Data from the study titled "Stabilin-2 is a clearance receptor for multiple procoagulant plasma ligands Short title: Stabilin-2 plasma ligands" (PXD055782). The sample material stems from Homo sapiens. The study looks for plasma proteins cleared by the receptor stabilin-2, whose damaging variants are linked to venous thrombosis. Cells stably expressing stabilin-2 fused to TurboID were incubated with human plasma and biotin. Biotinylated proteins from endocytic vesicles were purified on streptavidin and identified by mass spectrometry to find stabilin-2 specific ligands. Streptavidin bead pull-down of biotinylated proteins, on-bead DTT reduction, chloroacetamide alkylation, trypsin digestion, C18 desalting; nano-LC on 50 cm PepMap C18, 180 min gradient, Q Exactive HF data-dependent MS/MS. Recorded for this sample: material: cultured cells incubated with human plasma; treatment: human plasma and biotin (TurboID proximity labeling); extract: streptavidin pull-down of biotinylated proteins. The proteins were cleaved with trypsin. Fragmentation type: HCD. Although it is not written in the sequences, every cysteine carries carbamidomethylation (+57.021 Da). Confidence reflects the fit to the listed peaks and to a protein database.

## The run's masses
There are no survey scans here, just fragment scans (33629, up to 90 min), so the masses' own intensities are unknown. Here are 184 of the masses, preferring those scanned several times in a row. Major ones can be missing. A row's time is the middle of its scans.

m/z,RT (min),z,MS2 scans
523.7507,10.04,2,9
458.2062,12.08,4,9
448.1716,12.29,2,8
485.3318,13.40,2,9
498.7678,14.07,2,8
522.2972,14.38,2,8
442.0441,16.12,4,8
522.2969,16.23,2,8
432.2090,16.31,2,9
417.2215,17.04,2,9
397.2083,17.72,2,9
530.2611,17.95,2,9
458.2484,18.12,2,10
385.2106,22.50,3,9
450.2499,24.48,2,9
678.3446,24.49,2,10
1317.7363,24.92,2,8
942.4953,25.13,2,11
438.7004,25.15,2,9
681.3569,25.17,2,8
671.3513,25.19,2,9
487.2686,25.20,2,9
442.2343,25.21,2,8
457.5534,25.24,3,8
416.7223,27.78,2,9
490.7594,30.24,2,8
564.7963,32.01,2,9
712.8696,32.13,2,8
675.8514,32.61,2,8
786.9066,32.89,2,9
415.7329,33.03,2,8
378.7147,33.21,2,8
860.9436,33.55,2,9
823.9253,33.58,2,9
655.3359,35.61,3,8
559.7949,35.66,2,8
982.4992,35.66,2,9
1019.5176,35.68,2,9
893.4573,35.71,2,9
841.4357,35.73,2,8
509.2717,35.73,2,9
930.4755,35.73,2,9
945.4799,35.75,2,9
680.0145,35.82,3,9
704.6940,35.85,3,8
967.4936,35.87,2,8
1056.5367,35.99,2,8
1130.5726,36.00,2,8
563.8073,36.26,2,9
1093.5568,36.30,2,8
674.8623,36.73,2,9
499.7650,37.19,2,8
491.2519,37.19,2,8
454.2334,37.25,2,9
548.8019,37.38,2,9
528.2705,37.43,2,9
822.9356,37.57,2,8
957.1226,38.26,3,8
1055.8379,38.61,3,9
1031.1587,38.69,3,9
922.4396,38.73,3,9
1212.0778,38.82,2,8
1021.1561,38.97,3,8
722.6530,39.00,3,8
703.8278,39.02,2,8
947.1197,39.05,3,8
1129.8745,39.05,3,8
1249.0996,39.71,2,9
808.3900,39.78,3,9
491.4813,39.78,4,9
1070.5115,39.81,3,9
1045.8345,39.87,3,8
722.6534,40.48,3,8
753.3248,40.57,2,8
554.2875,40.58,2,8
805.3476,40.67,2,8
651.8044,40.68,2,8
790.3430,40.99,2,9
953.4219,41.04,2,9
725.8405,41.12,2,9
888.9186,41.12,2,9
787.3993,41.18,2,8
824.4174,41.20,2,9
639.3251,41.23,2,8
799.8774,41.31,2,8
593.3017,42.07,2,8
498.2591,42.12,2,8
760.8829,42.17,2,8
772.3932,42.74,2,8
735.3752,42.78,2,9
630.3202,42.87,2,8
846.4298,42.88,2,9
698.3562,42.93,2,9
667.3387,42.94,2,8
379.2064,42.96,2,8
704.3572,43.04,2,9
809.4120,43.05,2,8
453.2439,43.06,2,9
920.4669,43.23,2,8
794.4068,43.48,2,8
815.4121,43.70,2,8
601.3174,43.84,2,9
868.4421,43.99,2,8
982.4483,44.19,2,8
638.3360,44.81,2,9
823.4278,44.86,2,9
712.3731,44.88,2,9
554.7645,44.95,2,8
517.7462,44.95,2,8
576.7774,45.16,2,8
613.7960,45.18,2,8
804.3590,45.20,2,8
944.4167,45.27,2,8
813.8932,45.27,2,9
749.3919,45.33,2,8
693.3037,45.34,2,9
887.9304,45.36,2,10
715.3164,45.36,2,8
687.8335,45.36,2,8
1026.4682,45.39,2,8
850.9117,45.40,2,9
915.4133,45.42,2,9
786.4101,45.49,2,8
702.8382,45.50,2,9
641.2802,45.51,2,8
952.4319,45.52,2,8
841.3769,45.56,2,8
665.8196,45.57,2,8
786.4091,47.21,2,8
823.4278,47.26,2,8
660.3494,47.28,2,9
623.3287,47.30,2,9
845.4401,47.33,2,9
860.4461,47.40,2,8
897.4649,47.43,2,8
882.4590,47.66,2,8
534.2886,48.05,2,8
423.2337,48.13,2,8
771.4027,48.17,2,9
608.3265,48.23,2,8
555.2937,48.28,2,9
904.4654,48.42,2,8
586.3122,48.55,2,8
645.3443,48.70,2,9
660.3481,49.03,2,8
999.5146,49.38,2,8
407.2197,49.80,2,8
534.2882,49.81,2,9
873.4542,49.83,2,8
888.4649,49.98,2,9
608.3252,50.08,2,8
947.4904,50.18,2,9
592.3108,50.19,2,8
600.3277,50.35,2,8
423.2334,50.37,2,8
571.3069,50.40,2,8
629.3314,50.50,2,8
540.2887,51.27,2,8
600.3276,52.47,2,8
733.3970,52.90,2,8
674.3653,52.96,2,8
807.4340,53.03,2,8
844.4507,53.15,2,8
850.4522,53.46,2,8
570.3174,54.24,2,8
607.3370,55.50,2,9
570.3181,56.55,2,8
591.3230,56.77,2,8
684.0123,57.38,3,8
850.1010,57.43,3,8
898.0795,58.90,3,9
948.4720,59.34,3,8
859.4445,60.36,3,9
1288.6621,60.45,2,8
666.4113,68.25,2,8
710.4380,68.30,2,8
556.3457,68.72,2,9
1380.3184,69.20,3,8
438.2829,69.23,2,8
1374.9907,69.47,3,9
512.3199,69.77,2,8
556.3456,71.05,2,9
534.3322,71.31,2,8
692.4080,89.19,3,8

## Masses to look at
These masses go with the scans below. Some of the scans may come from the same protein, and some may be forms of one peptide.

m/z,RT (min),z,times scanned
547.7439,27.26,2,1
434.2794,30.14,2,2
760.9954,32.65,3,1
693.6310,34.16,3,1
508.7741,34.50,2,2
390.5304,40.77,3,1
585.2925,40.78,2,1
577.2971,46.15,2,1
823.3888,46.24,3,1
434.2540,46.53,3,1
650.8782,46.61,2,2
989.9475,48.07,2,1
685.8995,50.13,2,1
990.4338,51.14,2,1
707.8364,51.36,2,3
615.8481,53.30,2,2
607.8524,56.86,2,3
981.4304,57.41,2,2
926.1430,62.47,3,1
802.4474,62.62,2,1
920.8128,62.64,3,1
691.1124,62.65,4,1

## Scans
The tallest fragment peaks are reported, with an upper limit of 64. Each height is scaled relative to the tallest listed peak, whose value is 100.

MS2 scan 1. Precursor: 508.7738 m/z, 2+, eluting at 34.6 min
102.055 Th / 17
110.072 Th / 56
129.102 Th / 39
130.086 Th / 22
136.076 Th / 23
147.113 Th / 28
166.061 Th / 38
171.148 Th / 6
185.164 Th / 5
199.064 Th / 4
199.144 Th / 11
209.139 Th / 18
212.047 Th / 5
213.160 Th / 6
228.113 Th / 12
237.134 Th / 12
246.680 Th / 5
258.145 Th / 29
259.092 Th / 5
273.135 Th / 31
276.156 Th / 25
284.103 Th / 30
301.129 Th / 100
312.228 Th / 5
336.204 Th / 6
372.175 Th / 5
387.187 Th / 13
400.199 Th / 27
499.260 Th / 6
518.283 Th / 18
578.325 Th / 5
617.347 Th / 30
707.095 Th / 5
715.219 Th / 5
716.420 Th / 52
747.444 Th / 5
Annotation: 102.055 immonium E | 110.072 immonium H | 129.102 y1-H2O | 130.086 y1-NH3 | 136.076 immonium Y | 147.113 y1 | 171.148 int VV-CO | 185.164 int VL-CO | 199.144 int VV | 209.139 int HV-CO | 213.160 int VL | 237.134 int HV | 258.145 y2-H2O | 259.092 int EE | 273.135 a2 | 276.156 y2 | 301.129 b2 | 312.228 int VVL | 336.204 int HVV | 372.175 int LEE | 387.187 y3-H2O | 400.199 b3 | 499.260 b4 | 518.283 y4 | 617.347 y5 | 716.420 y6
Call: YHVVLEEK
Posterior probability: 99%
From: Stabilin-2 (STAB2, Q8WWQ8)

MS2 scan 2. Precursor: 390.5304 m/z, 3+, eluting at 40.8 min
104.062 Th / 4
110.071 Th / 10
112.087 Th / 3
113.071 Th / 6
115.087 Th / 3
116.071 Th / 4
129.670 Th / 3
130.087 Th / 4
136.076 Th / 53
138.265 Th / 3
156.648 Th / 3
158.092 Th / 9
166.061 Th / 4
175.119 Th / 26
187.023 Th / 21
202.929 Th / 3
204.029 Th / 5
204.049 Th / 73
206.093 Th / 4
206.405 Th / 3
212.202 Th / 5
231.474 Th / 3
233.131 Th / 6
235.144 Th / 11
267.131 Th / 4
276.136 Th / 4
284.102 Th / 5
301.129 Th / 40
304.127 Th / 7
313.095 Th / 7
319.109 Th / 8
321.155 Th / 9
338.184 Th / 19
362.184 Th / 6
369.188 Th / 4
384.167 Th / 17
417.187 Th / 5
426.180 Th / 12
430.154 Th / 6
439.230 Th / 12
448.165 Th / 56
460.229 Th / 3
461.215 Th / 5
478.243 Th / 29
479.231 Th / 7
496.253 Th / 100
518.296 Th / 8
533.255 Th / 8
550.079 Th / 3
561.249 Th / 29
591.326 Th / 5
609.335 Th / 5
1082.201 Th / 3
Annotation: 110.071 immonium H | 112.087 immonium R-NH3 | 136.076 immonium Y | 158.092 y1-NH3 | 175.119 y1 | 301.129 b2 | 321.155 y2-NH3 | 338.184 y2 | 384.167 b3-CH4SO | 430.154 b3-H2O | 439.230 y3 | 448.165 b3 | 478.243 y4-H2O | 496.253 y4 | 533.255 a4 | 561.249 b4 | 591.326 y5-H2O | 609.335 y5
Call: YHM[Oxidation]LLGTYR
Posterior probability: 99%
From: Stabilin-2 (STAB2, Q8WWQ8)

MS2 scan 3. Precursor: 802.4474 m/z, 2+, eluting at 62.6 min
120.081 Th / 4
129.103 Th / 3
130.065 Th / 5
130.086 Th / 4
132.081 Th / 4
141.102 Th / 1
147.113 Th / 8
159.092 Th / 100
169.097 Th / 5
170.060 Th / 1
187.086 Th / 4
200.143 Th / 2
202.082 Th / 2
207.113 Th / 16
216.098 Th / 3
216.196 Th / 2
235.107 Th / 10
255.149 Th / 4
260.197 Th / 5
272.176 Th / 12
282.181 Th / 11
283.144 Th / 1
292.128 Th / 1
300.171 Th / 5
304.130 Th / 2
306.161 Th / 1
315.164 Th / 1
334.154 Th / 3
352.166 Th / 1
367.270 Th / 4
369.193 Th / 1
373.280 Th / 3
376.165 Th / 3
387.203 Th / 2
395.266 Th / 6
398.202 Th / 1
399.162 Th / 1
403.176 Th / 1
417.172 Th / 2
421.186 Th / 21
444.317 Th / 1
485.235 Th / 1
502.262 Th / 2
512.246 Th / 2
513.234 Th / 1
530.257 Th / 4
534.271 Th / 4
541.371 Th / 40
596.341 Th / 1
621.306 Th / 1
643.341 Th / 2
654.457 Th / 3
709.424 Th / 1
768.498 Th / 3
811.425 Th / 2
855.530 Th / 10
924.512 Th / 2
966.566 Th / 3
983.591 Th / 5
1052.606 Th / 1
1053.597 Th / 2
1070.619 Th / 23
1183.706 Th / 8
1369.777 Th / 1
Annotation: 120.081 immonium F | 129.103 y1-H2O | 130.086 y1-NH3 | 141.102 int PA-CO | 147.113 y1 | 159.092 immonium W | 169.097 int PA | 202.082 int SN | 207.113 a2 | 216.098 int SQ | 235.107 b2 | 260.197 y2 | 272.176 int WL-CO | 282.181 int IPA | 300.171 int WL | 306.161 int FW-CO | 315.164 int SNI | 334.154 int FW | 369.193 int WLS-H2O | 373.280 y3 | 387.203 int WLS | 395.266 int IPAL | 403.176 b3-H2O | 417.172 int SQSN | 421.186 b3 | 444.317 y4 | 534.271 b4 | 541.371 y5 | 621.306 b5 | 654.457 y6 | 768.498 y7 | 855.530 y8 | 966.566 y9-NH3 | 983.591 y9 | 1052.606 y10-H2O | 1053.597 y10-NH3 | 1070.619 y10 | 1183.706 y11 | 1369.777 y12
Call: SFWLSQSNIPALIK
Posterior probability: 99%
From: Stabilin-2 (STAB2, Q8WWQ8)

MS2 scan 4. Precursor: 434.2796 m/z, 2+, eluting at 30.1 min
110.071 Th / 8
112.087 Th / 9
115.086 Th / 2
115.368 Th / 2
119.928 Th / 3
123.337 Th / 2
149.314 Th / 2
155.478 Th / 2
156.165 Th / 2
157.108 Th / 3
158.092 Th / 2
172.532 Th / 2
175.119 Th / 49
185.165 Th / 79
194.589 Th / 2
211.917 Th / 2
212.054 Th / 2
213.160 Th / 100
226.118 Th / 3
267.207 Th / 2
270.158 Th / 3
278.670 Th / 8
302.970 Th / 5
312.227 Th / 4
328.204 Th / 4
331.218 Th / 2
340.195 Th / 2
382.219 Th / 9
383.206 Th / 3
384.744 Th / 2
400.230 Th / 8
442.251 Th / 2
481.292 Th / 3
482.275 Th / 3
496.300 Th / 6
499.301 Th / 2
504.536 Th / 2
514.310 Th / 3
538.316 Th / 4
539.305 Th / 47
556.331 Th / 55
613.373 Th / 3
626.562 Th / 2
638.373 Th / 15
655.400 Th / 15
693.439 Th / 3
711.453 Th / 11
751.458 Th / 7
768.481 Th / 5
Annotation: 112.087 immonium R-NH3 | 157.108 y1-H2O | 158.092 y1-NH3 | 175.119 y1 | 185.165 a2 | 213.160 b2 | 226.118 int PQ | 270.158 y4-NH3²⁺ | 278.670 y4²⁺ | 312.227 b3 | 328.204 y5²⁺ | 331.218 y2 | 382.219 int PQR | 384.744 y6²⁺ | 442.251 y3-NH3 | 539.305 y4-NH3 | 556.331 y4 | 638.373 y5-NH3 | 655.400 y5 | 693.439 b6 | 751.458 y6-NH3 | 768.481 y6
Call: VLVPQRR
Posterior probability: 95%
From: Stabilin-2 (STAB2, Q8WWQ8)

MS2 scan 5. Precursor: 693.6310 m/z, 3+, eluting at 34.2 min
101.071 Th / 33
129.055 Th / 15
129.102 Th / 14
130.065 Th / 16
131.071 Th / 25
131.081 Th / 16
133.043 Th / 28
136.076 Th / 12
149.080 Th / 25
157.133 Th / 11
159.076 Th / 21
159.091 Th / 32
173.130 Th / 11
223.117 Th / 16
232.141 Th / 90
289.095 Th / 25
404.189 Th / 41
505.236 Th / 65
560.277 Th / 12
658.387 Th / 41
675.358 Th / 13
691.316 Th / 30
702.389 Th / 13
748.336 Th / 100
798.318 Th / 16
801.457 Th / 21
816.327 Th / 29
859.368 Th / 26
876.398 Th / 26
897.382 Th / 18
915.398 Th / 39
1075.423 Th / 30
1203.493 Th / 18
Annotation: 101.071 immonium Q | 131.081 a2 | 133.043 immonium C(cam) | 159.076 b2 | 159.091 immonium W | 232.141 y2 | 289.095 int CQ | 404.189 y4 | 505.236 y5 | 691.316 y6 | 748.336 y7 | 798.318 b8-H2O | 816.327 b8 | 859.368 y8-NH3 | 876.398 y8 | 897.382 b9-H2O | 915.398 b9 | 1075.423 b10 | 1203.493 b11
Call: TGTGTHTCVCQQGWTGN[Deamidated]GR
Posterior probability: 99%
From: Stabilin-2 (STAB2, Q8WWQ8)

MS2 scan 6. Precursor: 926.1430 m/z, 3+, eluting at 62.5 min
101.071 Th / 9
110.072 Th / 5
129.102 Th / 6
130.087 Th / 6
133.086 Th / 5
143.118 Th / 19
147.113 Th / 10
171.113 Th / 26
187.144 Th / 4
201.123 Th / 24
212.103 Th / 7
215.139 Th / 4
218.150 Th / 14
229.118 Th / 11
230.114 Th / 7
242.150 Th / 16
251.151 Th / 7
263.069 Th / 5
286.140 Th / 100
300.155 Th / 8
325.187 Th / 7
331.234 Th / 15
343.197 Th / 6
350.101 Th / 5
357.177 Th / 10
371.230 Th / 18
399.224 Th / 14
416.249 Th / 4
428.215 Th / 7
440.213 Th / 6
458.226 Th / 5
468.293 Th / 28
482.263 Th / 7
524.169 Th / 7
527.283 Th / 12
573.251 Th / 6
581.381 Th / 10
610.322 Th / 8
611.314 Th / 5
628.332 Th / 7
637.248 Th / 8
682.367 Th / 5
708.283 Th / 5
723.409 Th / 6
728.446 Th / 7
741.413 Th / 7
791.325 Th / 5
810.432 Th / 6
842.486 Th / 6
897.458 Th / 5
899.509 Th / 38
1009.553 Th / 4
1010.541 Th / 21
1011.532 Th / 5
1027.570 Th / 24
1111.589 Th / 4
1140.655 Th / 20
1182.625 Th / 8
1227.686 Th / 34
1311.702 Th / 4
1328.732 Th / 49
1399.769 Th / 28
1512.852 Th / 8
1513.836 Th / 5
Annotation: 101.071 immonium Q | 110.072 immonium H | 129.102 y1-H2O | 130.087 y1-NH3 | 143.118 a2 | 147.113 y1 | 171.113 b2 | 187.144 int TL-CO | 201.123 y2-NH3 | 212.103 int QT-H2O | 215.139 int TL | 218.150 y2 | 229.118 int DL | 230.114 int QT | 242.150 int LQ | 251.151 int LH | 263.069 int DM[Oxidation] | 286.140 b3 | 300.155 int ADL | 325.187 int LQT-H2O | 331.234 y3 | 343.197 int LQT | 350.101 int SDM[Oxidation] | 357.177 int DLQ | 371.230 a4 | 399.224 b4 | 428.215 int ADLQ | 458.226 int DLQT | 468.293 y4 | 527.283 b5 | 581.381 y5 | 610.322 b6-H2O | 628.332 b6 | 723.409 b7-H2O | 728.446 y6 | 741.413 b7 | 810.432 b8-H2O | 842.486 y7 | 899.509 y8 | 1010.541 y9-NH3 | 1027.570 y9 | 1140.655 y10 | 1227.686 y11 | 1311.702 y12-NH3 | 1328.732 y12 | 1399.769 y13 | 1512.852 y14
Call: VADLQTLSSSDM[Oxidation]LATSLQGNFLHLAK
Posterior probability: 99%
From: Stabilin-2 (STAB2, Q8WWQ8)

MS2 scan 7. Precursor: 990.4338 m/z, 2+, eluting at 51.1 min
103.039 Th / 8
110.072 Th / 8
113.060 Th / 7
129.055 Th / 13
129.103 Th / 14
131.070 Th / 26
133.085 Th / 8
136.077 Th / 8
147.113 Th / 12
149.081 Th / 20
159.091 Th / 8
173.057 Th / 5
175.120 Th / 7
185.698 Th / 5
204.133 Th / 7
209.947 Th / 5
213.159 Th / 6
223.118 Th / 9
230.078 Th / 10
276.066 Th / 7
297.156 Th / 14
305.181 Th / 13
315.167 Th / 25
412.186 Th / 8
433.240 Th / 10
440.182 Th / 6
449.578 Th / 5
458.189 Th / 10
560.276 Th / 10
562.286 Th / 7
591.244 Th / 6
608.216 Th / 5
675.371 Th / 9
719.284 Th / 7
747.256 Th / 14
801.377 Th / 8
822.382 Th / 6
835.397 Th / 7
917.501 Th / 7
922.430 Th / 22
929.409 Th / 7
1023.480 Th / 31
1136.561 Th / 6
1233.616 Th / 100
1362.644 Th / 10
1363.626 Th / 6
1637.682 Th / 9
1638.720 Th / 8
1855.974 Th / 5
Annotation: 129.103 y1-H2O | 147.113 y1 | 173.057 b2 | 204.133 y2 | 230.078 b3 | 276.066 int DC | 305.181 y3 | 433.240 y4 | 440.182 b5-H2O | 458.189 b5 | 560.276 y10-NH3²⁺ | 562.286 y5 | 675.371 y6 | 747.256 b7 | 835.397 y7 | 922.430 y8 | 1023.480 y9 | 1136.561 y10 | 1233.616 y11 | 1362.644 y12
Call: GN[Deamidated]GIDCEPITSCLEQTGK
Posterior probability: 95%
From: Stabilin-2 (STAB2, Q8WWQ8)

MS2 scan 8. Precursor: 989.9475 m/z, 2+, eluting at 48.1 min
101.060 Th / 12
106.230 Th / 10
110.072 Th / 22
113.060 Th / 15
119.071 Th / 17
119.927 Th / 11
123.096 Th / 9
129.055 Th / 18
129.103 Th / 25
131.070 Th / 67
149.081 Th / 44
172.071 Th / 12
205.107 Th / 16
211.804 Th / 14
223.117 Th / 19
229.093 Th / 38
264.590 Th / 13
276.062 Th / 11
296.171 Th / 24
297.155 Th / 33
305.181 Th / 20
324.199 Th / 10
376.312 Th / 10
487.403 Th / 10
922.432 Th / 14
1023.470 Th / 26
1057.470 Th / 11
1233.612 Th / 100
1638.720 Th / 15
Compared with scan 7, this peptide measures about 0.97 Da lighter. Recurring here: scan 7's y3, y8, y9 and y11.
Annotation: 129.103 y1-H2O | 172.071 b2 | 229.093 b3 | 305.181 y3 | 922.432 y8 | 1023.470 y9 | 1057.470 b10 | 1233.612 y11
Call: GNGIDCEPITSCLEQTGK
Posterior probability: 90%
From: Stabilin-2 (STAB2, Q8WWQ8)

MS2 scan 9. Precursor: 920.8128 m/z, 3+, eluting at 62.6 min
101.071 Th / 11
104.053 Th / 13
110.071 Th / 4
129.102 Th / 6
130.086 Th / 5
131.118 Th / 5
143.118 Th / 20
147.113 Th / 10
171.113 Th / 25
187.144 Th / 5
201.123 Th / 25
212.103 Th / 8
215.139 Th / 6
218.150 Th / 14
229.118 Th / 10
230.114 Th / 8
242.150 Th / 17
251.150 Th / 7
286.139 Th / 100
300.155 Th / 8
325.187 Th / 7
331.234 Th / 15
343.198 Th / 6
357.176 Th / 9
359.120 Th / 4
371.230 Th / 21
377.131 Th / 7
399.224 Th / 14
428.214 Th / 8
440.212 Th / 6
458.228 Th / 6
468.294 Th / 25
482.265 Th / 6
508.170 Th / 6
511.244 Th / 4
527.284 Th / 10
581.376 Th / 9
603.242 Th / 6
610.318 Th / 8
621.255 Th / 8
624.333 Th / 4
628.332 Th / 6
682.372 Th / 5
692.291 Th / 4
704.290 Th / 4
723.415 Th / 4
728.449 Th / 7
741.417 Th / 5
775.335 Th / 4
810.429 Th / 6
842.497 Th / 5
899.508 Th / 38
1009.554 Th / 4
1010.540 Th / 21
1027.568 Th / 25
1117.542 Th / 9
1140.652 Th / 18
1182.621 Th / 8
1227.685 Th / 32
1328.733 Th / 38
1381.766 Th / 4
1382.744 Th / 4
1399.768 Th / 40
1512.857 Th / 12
Compared with scan 6, this peptide measures about 15.99 Da lighter. Shared peaks include that scan's y7, y8, y9, y10, y11, y12, y13 and y14.
Annotation: 101.071 immonium Q | 104.053 immonium M | 110.071 immonium H | 129.102 y1-H2O | 130.086 y1-NH3 | 143.118 a2 | 147.113 y1 | 171.113 b2 | 187.144 int TL-CO | 201.123 y2-NH3 | 212.103 int QT-H2O | 215.139 int TL | 218.150 y2 | 229.118 int DL | 230.114 int QT | 242.150 int LQ | 251.150 int LH | 286.139 b3 | 300.155 int ADL | 325.187 int LQT-H2O | 331.234 y3 | 343.198 int LQT | 357.176 int DLQ | 371.230 a4 | 377.131 int SSSD | 399.224 b4 | 428.214 int ADLQ | 458.228 int DLQT | 468.294 y4 | 527.284 b5 | 581.376 y5 | 610.318 b6-H2O | 628.332 b6 | 728.449 y6 | 741.417 b7 | 810.429 b8-H2O | 842.497 y7 | 899.508 y8 | 1010.540 y9-NH3 | 1027.568 y9 | 1117.542 b11 | 1140.652 y10 | 1227.685 y11 | 1328.733 y12 | 1381.766 y13-H2O | 1382.744 y13-NH3 | 1399.768 y13 | 1512.857 y14
Call: VADLQTLSSSDMLATSLQGNFLHLAK
Posterior probability: 99%
From: Stabilin-2 (STAB2, Q8WWQ8)

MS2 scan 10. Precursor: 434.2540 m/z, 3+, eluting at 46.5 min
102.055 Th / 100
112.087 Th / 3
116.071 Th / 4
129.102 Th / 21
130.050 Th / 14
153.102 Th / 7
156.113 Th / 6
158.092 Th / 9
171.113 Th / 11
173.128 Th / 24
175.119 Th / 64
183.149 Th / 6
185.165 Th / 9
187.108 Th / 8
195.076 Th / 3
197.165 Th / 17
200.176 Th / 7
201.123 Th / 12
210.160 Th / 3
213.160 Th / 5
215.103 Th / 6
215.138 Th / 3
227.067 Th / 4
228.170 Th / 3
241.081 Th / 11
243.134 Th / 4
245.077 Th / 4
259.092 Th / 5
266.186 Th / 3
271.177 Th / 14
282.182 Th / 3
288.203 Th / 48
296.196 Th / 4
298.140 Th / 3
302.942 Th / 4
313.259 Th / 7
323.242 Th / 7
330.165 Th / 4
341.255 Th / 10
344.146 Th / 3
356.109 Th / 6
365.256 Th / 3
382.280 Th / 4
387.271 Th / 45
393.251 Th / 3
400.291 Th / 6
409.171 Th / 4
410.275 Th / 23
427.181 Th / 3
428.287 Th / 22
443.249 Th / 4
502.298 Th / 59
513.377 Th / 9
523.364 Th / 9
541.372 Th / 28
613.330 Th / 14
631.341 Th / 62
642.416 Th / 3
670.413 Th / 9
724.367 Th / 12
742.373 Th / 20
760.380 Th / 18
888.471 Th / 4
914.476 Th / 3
Annotation: 102.055 immonium E | 112.087 immonium R-NH3 | 158.092 y1-NH3 | 173.128 int LS-CO | 175.119 y1 | 185.165 int VL-CO | 187.108 int DV-CO | 200.176 a2 | 201.123 int LS | 210.160 b2-H2O | 213.160 int VL | 215.103 int DV | 215.138 int LE-CO | 227.067 int ED-H2O | 228.170 b2 | 241.081 int EE-H2O | 243.134 int LE | 245.077 int ED | 259.092 int EE | 271.177 y2-NH3 | 288.203 y2 | 313.259 a3 | 323.242 b3-H2O | 330.165 int SLE | 341.255 b3 | 344.146 int EDV | 387.271 y3 | 400.291 a4 | 410.275 b4-H2O | 428.287 b4 | 443.249 int LSLE | 502.298 y4 | 513.377 a5 | 523.364 b5-H2O | 541.372 b5 | 613.330 y5-H2O | 631.341 y5 | 642.416 a6 | 670.413 b6 | 742.373 y6-H2O | 760.380 y6 | 914.476 b8
Call: KVLSLEEDVLR
Posterior probability: 99%
From: Stabilin-2 (STAB2, Q8WWQ8)

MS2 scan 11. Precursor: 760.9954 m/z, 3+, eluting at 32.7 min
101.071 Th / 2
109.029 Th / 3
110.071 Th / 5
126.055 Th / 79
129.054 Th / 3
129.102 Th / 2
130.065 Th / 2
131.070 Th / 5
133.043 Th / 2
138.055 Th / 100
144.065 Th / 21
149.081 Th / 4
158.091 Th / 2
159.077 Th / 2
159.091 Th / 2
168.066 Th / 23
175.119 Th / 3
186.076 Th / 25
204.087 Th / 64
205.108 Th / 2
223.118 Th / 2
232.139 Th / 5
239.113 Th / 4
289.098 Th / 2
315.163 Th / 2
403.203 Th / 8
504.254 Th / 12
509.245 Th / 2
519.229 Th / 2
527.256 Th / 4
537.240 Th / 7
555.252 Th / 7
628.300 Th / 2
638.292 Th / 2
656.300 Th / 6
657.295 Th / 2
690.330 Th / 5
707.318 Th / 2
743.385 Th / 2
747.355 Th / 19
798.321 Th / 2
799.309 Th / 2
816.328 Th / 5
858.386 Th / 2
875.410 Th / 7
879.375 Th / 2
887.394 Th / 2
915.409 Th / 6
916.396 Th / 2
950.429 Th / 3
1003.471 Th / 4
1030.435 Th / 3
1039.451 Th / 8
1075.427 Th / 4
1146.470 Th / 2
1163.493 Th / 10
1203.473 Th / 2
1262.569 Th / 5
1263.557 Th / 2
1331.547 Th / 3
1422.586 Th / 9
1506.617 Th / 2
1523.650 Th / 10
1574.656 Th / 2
Annotation: 101.071 immonium Q | 110.071 immonium H | 133.043 immonium C(cam) | 138.055 HexNAc fragment | 144.065 HexNAc fragment | 158.091 y1-NH3 | 159.077 b2 | 159.091 immonium W | 168.066 HexNAc-2H2O | 175.119 y1 | 186.076 HexNAc-H2O | 204.087 HexNAc | 232.139 y2 | 239.113 int TH | 289.098 int CQ | 403.203 y4 | 504.254 y5 | 527.256 a6 | 537.240 b6-H2O | 555.252 b6 | 628.300 a7 | 638.292 b7-H2O | 656.300 b7 | 690.330 y6 | 747.355 y7 | 798.321 b8-H2O | 816.328 b8 | 858.386 y8-NH3 | 875.410 y8 | 915.409 b9 | 1003.471 y9 | 1039.451 Y0²⁺ | 1075.427 b10 | 1146.470 y10-NH3 | 1163.493 y10 | 1203.473 b11 | 1262.569 y11 | 1331.547 b12 | 1422.586 y12 | 1506.617 y13-NH3 | 1523.650 y13 | 1574.656 b14
Call: TGTGTHTCVCQQGWTGNGR plus O-linked sugar of composition HexNAc1 (+203.079 Da), site not determined
Posterior probability: 90%
From: Stabilin-2 (STAB2, Q8WWQ8)

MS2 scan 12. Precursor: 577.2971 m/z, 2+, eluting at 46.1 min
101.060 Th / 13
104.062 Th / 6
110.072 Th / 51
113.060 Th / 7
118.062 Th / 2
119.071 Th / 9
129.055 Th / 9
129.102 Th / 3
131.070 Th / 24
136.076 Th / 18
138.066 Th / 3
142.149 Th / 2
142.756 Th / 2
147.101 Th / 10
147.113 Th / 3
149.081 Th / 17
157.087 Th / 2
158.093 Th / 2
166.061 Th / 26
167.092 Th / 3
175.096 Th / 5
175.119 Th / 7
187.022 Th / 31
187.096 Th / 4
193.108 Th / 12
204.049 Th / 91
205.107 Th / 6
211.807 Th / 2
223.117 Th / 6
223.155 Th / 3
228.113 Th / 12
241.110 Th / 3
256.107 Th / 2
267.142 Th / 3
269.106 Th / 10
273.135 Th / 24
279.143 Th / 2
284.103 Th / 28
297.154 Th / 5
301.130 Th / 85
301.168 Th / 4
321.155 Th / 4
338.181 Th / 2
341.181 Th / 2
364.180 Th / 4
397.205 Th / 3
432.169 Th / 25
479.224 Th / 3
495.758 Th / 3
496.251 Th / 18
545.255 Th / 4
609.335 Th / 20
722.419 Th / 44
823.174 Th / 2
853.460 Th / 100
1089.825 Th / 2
Compared with scan 2, the neutral mass is about 15.99 Da lighter. Recurring here: that scan's b2, y1, y2, y4 and y5. Moved by the same mass: scan 2's b3 to 432.169, b4 to 545.255.
Annotation: 110.072 immonium H | 136.076 immonium Y | 158.093 y1-NH3 | 175.119 y1 | 241.110 int HM-CO | 269.106 int HM | 301.130 b2 | 321.155 y2-NH3 | 338.181 y2 | 432.169 b3 | 479.224 y4-NH3 | 495.758 y8²⁺ | 496.251 y4 | 545.255 b4 | 609.335 y5 | 722.419 y6 | 853.460 y7
Call: YHMLLGTYR
Posterior probability: 99%
From: Stabilin-2 (STAB2, Q8WWQ8)

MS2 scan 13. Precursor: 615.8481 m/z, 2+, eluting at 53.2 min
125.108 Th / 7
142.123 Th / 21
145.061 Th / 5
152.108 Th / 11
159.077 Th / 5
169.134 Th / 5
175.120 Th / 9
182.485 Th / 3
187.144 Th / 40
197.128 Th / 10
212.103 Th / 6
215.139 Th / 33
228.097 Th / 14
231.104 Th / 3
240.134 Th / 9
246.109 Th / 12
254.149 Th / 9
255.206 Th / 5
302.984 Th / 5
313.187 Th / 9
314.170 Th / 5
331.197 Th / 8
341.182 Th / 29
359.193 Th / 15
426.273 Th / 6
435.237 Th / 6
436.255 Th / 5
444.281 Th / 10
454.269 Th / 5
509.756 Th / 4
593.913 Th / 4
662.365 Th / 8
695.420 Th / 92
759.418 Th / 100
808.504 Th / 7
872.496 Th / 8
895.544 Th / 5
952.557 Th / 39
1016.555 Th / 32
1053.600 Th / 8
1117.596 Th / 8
Annotation: 145.061 int GS | 159.077 int TG | 175.120 y1 | 187.144 a2 | 197.128 b2-H2O | 212.103 int PN | 215.139 b2 | 228.097 int TGS-H2O | 246.109 int TGS | 254.149 b3-H2O | 331.197 a4 | 341.182 b4-H2O | 359.193 b4 | 435.237 y3 | 454.269 b5-H2O | 662.365 y5 | 695.420 y6-CH4SO | 759.418 y6 | 808.504 y7-CH4SO | 872.496 y7 | 952.557 y9-CH4SO | 1016.555 y9 | 1053.600 y10-CH4SO | 1117.596 y10
Call: LTGSLPNLLM[Oxidation]R
Posterior probability: 99%
From: Stabilin-2 (STAB2, Q8WWQ8)

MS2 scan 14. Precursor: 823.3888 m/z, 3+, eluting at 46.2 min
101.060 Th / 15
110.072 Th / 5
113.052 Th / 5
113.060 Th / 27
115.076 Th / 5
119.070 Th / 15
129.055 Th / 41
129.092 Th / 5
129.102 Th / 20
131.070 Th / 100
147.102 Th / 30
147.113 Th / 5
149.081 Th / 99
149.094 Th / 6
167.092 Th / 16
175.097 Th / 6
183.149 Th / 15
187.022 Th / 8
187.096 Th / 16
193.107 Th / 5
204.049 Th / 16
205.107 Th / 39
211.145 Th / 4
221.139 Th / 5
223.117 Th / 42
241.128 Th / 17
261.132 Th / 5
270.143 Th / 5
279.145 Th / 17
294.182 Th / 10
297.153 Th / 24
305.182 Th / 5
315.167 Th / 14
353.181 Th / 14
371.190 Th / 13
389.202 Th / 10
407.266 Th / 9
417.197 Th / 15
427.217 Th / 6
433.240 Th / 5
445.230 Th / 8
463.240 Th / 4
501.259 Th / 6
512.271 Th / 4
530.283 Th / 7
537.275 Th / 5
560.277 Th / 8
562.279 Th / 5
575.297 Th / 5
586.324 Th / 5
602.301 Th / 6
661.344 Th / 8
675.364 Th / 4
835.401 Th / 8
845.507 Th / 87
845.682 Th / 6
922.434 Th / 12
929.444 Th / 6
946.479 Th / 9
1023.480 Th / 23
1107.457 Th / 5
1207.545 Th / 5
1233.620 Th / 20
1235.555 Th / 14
Against scan 7, this peptide measures about 488.29 Da heavier. Recurring here: scan 7's y3, y4, y5, y6, y7, y8, y9 and y11. Shifted by that mass: that scan's b2 to 661.344 (b6 here), b5 to 946.479 (b9 here), b7 to 1235.555 (b11 here).
Annotation: 129.102 y1-H2O | 147.113 y1 | 305.182 y3 | 433.240 y4 | 560.277 y10-NH3²⁺ | 562.279 y5 | 661.344 b6 | 675.364 y6 | 835.401 y7 | 922.434 y8 | 929.444 b9-NH3 | 946.479 b9 | 1023.480 y9 | 1233.620 y11 | 1235.555 b11
Call: KGFRGN[Deamidated]GIDCEPITSCLEQTGK
Posterior probability: 80%
Other possibilities: none of these (20%)
From: Stabilin-2 (STAB2, Q8WWQ8), if the peptide is right

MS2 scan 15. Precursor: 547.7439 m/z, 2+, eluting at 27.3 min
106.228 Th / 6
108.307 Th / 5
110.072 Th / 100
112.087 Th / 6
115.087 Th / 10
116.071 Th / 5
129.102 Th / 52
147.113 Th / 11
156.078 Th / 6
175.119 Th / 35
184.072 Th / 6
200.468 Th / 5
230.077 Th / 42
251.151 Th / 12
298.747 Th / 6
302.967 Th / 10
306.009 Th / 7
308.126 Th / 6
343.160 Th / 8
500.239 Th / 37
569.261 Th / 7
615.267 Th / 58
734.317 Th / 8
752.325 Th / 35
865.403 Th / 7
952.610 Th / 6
Annotation: 110.072 immonium H | 112.087 immonium R-NH3 | 175.119 y1 | 230.077 b2 | 251.151 int LH | 343.160 b3 | 500.239 y4 | 615.267 y5 | 752.325 y6 | 865.403 y7
Call: NDLHN[Deamidated]GMHR
Posterior probability: 99%
From: Stabilin-2 (STAB2, Q8WWQ8)

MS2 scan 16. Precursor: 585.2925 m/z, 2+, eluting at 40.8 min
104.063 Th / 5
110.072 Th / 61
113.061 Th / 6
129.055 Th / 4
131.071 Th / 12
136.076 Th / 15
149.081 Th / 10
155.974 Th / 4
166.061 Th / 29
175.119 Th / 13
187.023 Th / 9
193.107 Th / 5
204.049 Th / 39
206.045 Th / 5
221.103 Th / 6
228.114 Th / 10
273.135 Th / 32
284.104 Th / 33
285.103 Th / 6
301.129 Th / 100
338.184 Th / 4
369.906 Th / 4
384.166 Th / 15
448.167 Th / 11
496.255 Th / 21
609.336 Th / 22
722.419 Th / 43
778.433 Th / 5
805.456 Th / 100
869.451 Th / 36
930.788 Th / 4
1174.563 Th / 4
The same neutral mass as scan 2, in a different charge state and at about the same time. The peaks in common include that scan's b2, b3, y1, y2, y4 and y5.
Annotation: 110.072 immonium H | 136.076 immonium Y | 175.119 y1 | 273.135 a2 | 285.103 int HM[Oxidation] | 301.129 b2 | 338.184 y2 | 384.166 b3-CH4SO | 448.167 b3 | 496.255 y4 | 609.336 y5 | 722.419 y6 | 805.456 y7-CH4SO | 869.451 y7
Call: YHM[Oxidation]LLGTYR
Posterior probability: 99%
From: Stabilin-2 (STAB2, Q8WWQ8)

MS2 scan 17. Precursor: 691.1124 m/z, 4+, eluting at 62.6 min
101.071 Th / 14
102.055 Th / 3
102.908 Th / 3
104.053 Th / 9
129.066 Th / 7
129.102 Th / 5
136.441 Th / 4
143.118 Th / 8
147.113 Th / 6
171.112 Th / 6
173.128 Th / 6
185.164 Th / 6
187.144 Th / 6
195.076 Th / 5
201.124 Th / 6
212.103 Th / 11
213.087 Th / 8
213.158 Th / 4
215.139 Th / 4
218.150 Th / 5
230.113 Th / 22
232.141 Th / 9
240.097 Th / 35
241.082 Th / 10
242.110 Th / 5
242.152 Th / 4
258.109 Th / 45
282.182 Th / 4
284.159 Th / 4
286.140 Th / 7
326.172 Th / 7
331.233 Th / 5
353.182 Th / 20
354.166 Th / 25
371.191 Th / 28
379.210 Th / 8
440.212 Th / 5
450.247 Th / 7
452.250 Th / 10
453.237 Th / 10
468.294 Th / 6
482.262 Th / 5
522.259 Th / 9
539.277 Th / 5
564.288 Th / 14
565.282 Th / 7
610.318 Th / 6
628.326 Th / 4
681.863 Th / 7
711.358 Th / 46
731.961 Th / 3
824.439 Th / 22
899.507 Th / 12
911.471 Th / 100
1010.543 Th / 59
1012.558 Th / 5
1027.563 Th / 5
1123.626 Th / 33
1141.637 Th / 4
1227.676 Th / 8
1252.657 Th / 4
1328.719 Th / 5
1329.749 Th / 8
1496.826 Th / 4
Annotation: 101.071 immonium Q | 104.053 immonium M | 129.102 y1-H2O | 143.118 a2 | 147.113 y1 | 171.112 b2 | 201.124 y2-NH3 | 218.150 y2 | 286.140 b3 | 331.233 y3 | 468.294 y4 | 610.318 b6-H2O | 628.326 b6 | 899.507 y8 | 1010.543 y9-NH3 | 1027.563 y9 | 1123.626 y10-NH3 | 1227.676 y11 | 1328.719 y12
Call: VADLQTLSSSDMLATSLQGNFLHLAK as its M+1 isotope
Posterior probability: 90%
From: Stabilin-2 (STAB2, Q8WWQ8)

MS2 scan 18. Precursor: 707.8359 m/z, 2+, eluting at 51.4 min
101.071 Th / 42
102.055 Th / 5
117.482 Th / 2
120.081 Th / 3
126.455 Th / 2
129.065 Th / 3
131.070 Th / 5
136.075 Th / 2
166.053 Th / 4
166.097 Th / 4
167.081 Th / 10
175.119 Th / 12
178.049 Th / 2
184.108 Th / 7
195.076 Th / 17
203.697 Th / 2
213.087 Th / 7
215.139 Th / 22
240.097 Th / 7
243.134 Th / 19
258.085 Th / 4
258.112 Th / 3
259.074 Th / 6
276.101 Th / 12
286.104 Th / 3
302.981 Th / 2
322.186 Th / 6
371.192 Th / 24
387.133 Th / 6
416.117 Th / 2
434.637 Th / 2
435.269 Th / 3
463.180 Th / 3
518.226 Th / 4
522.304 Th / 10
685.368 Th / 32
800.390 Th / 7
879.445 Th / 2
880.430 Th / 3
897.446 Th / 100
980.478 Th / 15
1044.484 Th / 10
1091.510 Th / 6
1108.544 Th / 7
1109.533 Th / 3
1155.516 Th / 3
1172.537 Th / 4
Annotation: 101.071 immonium Q | 102.055 immonium E | 120.081 immonium F | 136.075 immonium Y | 175.119 y1 | 213.087 int PD | 215.139 a2 | 243.134 b2 | 276.101 int QM[Oxidation] | 322.186 y2 | 371.192 b3 | 435.269 y3 | 463.180 int PDYS | 518.226 b4 | 522.304 y4 | 685.368 y5 | 800.390 y6 | 879.445 y7-H2O | 880.430 y7-NH3 | 897.446 y7 | 980.478 y8-CH4SO | 1044.484 y8 | 1108.544 y9-CH4SO | 1155.516 y9-NH3 | 1172.537 y9
Call: LEQM[Oxidation]PDYSIFR
Posterior probability: 99%
From: Stabilin-2 (STAB2, Q8WWQ8)

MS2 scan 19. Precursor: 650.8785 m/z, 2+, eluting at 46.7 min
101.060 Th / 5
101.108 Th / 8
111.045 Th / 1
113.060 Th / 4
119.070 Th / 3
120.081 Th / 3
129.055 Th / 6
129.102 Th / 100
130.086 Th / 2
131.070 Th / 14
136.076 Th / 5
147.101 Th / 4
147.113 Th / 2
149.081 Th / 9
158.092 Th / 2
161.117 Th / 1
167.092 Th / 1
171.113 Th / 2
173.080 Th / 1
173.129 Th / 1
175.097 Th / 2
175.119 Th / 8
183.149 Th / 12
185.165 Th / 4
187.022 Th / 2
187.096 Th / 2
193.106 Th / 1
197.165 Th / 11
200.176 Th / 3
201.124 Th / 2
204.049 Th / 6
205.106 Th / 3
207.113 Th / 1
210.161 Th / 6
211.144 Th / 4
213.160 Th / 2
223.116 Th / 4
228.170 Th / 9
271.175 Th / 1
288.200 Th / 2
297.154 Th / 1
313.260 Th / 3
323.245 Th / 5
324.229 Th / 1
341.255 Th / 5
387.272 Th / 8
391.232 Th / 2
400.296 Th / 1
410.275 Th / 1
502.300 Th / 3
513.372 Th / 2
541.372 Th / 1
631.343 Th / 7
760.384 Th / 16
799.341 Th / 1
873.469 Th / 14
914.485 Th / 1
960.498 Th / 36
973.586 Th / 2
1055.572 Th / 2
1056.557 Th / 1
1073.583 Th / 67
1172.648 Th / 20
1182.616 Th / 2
Same neutral mass as scan 10, at another charge and at about the same time. Recurring here: that scan's b5, b8, y1, y2, y3, y4, y5 and y6.
Annotation: 101.108 a1 | 158.092 y1-NH3 | 173.129 int LS-CO | 175.119 y1 | 185.165 int VL-CO | 200.176 a2 | 201.124 int LS | 210.161 b2-H2O | 211.144 b2-NH3 | 213.160 int VL | 228.170 b2 | 271.175 y2-NH3 | 288.200 y2 | 313.260 a3 | 323.245 b3-H2O | 324.229 b3-NH3 | 341.255 b3 | 387.272 y3 | 410.275 b4-H2O | 502.300 y4 | 541.372 b5 | 631.343 y5 | 760.384 y6 | 873.469 y7 | 914.485 b8 | 960.498 y8 | 1055.572 y9-H2O | 1056.557 y9-NH3 | 1073.583 y9 | 1172.648 y10
Call: KVLSLEEDVLR
Posterior probability: 99%
From: Stabilin-2 (STAB2, Q8WWQ8)

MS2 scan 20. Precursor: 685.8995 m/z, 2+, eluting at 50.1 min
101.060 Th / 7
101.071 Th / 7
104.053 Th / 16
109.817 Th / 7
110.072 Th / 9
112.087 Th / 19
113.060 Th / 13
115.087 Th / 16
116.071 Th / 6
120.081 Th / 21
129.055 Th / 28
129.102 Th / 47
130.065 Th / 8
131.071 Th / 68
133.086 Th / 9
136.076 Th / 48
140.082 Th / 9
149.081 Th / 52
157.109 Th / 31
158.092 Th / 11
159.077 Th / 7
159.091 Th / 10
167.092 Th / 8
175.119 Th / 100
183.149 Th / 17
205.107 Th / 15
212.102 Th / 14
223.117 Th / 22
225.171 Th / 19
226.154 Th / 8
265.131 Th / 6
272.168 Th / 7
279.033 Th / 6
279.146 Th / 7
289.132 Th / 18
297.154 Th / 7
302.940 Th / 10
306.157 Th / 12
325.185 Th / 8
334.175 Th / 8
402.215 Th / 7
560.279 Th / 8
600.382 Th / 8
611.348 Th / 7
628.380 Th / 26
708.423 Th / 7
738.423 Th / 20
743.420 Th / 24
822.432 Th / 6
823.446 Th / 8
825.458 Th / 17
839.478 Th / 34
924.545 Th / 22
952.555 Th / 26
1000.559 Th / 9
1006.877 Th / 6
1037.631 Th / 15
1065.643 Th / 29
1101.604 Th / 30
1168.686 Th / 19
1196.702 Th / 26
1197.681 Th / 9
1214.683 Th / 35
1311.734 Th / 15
Annotation: 104.053 immonium M | 112.087 immonium R-NH3 | 157.109 y1-H2O | 158.092 y1-NH3 | 175.119 y1 | 289.132 y2-NH3 | 306.157 y2 | 325.185 int LPN | 402.215 y3-NH3 | 600.382 a6 | 611.348 b6-NH3 | 628.380 b6 | 743.420 y6 | 822.432 b8-NH3 | 839.478 b8 | 952.555 b9 | 1000.559 y9 | 1065.643 b10 | 1101.604 y10 | 1168.686 a11 | 1196.702 b11 | 1197.681 y11-NH3 | 1214.683 y11
Call: RLTGSLPNLLMR
Posterior probability: 99%
From: Stabilin-2 (STAB2, Q8WWQ8)

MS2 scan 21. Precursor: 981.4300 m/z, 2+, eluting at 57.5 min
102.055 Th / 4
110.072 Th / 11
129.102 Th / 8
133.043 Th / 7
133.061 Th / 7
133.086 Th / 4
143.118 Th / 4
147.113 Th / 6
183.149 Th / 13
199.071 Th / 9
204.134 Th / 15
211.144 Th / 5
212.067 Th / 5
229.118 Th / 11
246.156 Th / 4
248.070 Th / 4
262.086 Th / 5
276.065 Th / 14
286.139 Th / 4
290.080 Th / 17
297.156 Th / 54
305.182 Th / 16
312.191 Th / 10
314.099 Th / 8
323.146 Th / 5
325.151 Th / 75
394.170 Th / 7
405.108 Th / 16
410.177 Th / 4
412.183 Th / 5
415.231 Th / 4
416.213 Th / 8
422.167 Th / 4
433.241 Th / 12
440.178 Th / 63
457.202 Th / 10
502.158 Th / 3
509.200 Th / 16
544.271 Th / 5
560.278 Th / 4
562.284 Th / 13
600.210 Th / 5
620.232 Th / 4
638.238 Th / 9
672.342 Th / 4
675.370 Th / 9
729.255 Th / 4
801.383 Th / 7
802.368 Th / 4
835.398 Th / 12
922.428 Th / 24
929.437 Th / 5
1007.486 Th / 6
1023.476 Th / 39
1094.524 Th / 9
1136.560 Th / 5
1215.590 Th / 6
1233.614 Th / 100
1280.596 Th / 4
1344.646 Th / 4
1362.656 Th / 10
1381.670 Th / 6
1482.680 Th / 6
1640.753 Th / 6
Compared with scan 8, this peptide measures about 17.04 Da lighter. The peaks in common include scan 8's y3, y8, y9 and y11.
Annotation: 102.055 immonium E | 129.102 y1-H2O | 133.043 immonium C(cam) | 147.113 y1 | 183.149 int PI-CO | 204.134 y2 | 211.144 int PI | 212.067 b3 | 229.118 int ID | 248.070 int SC | 262.086 int CE-CO | 276.065 int DC | 286.139 int GID | 290.080 int CE | 297.156 a4 | 305.182 y3 | 312.191 int PIT | 325.151 b4 | 405.108 int DCE | 412.183 a5 | 415.231 y4-H2O | 416.213 y4-NH3 | 422.167 b5-H2O | 433.241 y4 | 440.178 b5 | 502.158 int DCEP | 544.271 y5-H2O | 562.284 y5 | 600.210 b6 | 672.342 int PITSCL | 675.370 y6 | 729.255 b7 | 835.398 y7 | 922.428 y8 | 1023.476 y9 | 1136.560 y10 | 1233.614 y11 | 1344.646 y12-H2O | 1362.656 y12
Call: GN[Ammonia-loss]GIDCEPITSCLEQTGK
Posterior probability: 70%
Other possibilities: none of these (30%)
From: Stabilin-2 (STAB2, Q8WWQ8), if the peptide is right

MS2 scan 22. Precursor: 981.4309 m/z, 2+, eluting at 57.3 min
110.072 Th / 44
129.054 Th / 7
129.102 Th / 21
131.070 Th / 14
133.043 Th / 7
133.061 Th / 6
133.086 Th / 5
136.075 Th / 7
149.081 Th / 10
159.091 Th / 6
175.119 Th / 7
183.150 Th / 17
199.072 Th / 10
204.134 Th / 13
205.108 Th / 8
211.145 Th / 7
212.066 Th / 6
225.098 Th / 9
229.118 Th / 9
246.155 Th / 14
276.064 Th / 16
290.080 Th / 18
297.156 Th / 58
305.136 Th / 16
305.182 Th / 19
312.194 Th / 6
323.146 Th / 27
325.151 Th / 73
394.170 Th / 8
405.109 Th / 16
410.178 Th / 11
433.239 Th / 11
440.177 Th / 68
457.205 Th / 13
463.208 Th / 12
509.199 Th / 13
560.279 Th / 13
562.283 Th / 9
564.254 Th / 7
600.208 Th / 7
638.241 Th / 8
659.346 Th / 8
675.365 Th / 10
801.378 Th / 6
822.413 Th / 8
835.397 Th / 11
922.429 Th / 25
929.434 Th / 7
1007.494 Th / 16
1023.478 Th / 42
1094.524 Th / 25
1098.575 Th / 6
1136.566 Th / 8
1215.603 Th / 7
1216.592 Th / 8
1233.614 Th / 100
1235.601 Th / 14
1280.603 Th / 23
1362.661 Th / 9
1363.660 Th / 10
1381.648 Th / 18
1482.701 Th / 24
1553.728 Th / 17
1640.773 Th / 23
Compared with scan 8, this peptide measures about 17.03 Da lighter. The peaks in common include scan 8's y3, y8, y9 and y11. Moved by the same mass: scan 8's b3 to 212.066.
Annotation: 129.102 y1-H2O | 133.043 immonium C(cam) | 183.150 int PI-CO | 204.134 y2 | 211.145 int PI | 212.066 b3 | 229.118 int ID | 276.064 int DC | 290.080 int CE | 297.156 a4 | 305.182 y3 | 312.194 int PIT | 325.151 b4 | 405.109 int DCE | 433.239 y4 | 440.177 b5 | 562.283 y5 | 600.208 b6 | 675.365 y6 | 835.397 y7 | 922.429 y8 | 1023.478 y9 | 1136.566 y10 | 1215.603 y11-H2O | 1216.592 y11-NH3 | 1233.614 y11 | 1362.661 y12 | 1363.660 y12 isotope
Call: GN[Ammonia-loss]GIDCEPITSCLEQTGK
Posterior probability: 70%
Other possibilities: none of these (30%)
From: Stabilin-2 (STAB2, Q8WWQ8), if the peptide is right

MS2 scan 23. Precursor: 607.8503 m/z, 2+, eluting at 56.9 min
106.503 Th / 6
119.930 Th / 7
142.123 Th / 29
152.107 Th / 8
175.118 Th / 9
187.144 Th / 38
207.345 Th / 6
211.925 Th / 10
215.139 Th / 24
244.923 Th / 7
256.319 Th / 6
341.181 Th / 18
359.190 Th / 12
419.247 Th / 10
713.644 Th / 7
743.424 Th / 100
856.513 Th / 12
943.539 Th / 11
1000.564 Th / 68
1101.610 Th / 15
Compared with scan 13, the neutral mass is about 16.00 Da lighter. The peaks in common include scan 13's b2, b4 and y1. Shifted by that mass: scan 13's y3 to 419.247, y6 to 743.424, y7 to 856.513, y9 to 1000.564, y10 to 1101.610.
Annotation: 175.118 y1 | 187.144 a2 | 215.139 b2 | 341.181 b4-H2O | 359.190 b4 | 419.247 y3 | 743.424 y6 | 856.513 y7 | 943.539 y8 | 1000.564 y9 | 1101.610 y10
Call: LTGSLPNLLMR
Posterior probability: 99%
From: Stabilin-2 (STAB2, Q8WWQ8)

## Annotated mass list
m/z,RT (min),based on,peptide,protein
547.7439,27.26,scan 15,NDLHN[Deamidated]GMHR,STAB2
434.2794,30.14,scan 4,VLVPQRR,STAB2
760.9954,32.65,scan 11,"TGTGTHTCVCQQGWTGNGR plus O-linked sugar of composition HexNAc1 (+203.079 Da), site not determined",STAB2
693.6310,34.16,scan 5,TGTGTHTCVCQQGWTGN[Deamidated]GR,STAB2
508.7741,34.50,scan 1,YHVVLEEK,STAB2
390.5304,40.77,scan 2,YHM[Oxidation]LLGTYR,STAB2
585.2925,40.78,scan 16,YHM[Oxidation]LLGTYR,STAB2
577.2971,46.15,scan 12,YHMLLGTYR,STAB2
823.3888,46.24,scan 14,KGFRGN[Deamidated]GIDCEPITSCLEQTGK (uncertain),"STAB2, if the peptide is right"
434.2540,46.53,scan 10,KVLSLEEDVLR,STAB2
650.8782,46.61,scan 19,KVLSLEEDVLR,STAB2
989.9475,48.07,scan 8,GNGIDCEPITSCLEQTGK,STAB2
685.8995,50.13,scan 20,RLTGSLPNLLMR,STAB2
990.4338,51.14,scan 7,GN[Deamidated]GIDCEPITSCLEQTGK,STAB2
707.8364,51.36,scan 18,LEQM[Oxidation]PDYSIFR,STAB2
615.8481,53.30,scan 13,LTGSLPNLLM[Oxidation]R,STAB2
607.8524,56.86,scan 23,LTGSLPNLLMR,STAB2
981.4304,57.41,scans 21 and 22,GN[Ammonia-loss]GIDCEPITSCLEQTGK (uncertain),"STAB2, if the peptide is right"
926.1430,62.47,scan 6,VADLQTLSSSDM[Oxidation]LATSLQGNFLHLAK,STAB2
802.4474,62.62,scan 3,SFWLSQSNIPALIK,STAB2
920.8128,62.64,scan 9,VADLQTLSSSDMLATSLQGNFLHLAK,STAB2
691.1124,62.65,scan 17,VADLQTLSSSDMLATSLQGNFLHLAK as its M+1 isotope,STAB2

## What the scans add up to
- Scans 1, 2, 3, 4, 5, 6, 7, 8, 9, 10, 11, 12, 13, 15, 16, 17, 18, 19, 20 and 23: 12 peptides of Stabilin-2 (STAB2, Q8WWQ8). These scans cover residues 888-906, 946-963, 1048-1096, 1126-1154, 1190-1208 and 1212-1220 of its 2551 residues. Scans 14, 21 and 22 may belong here too.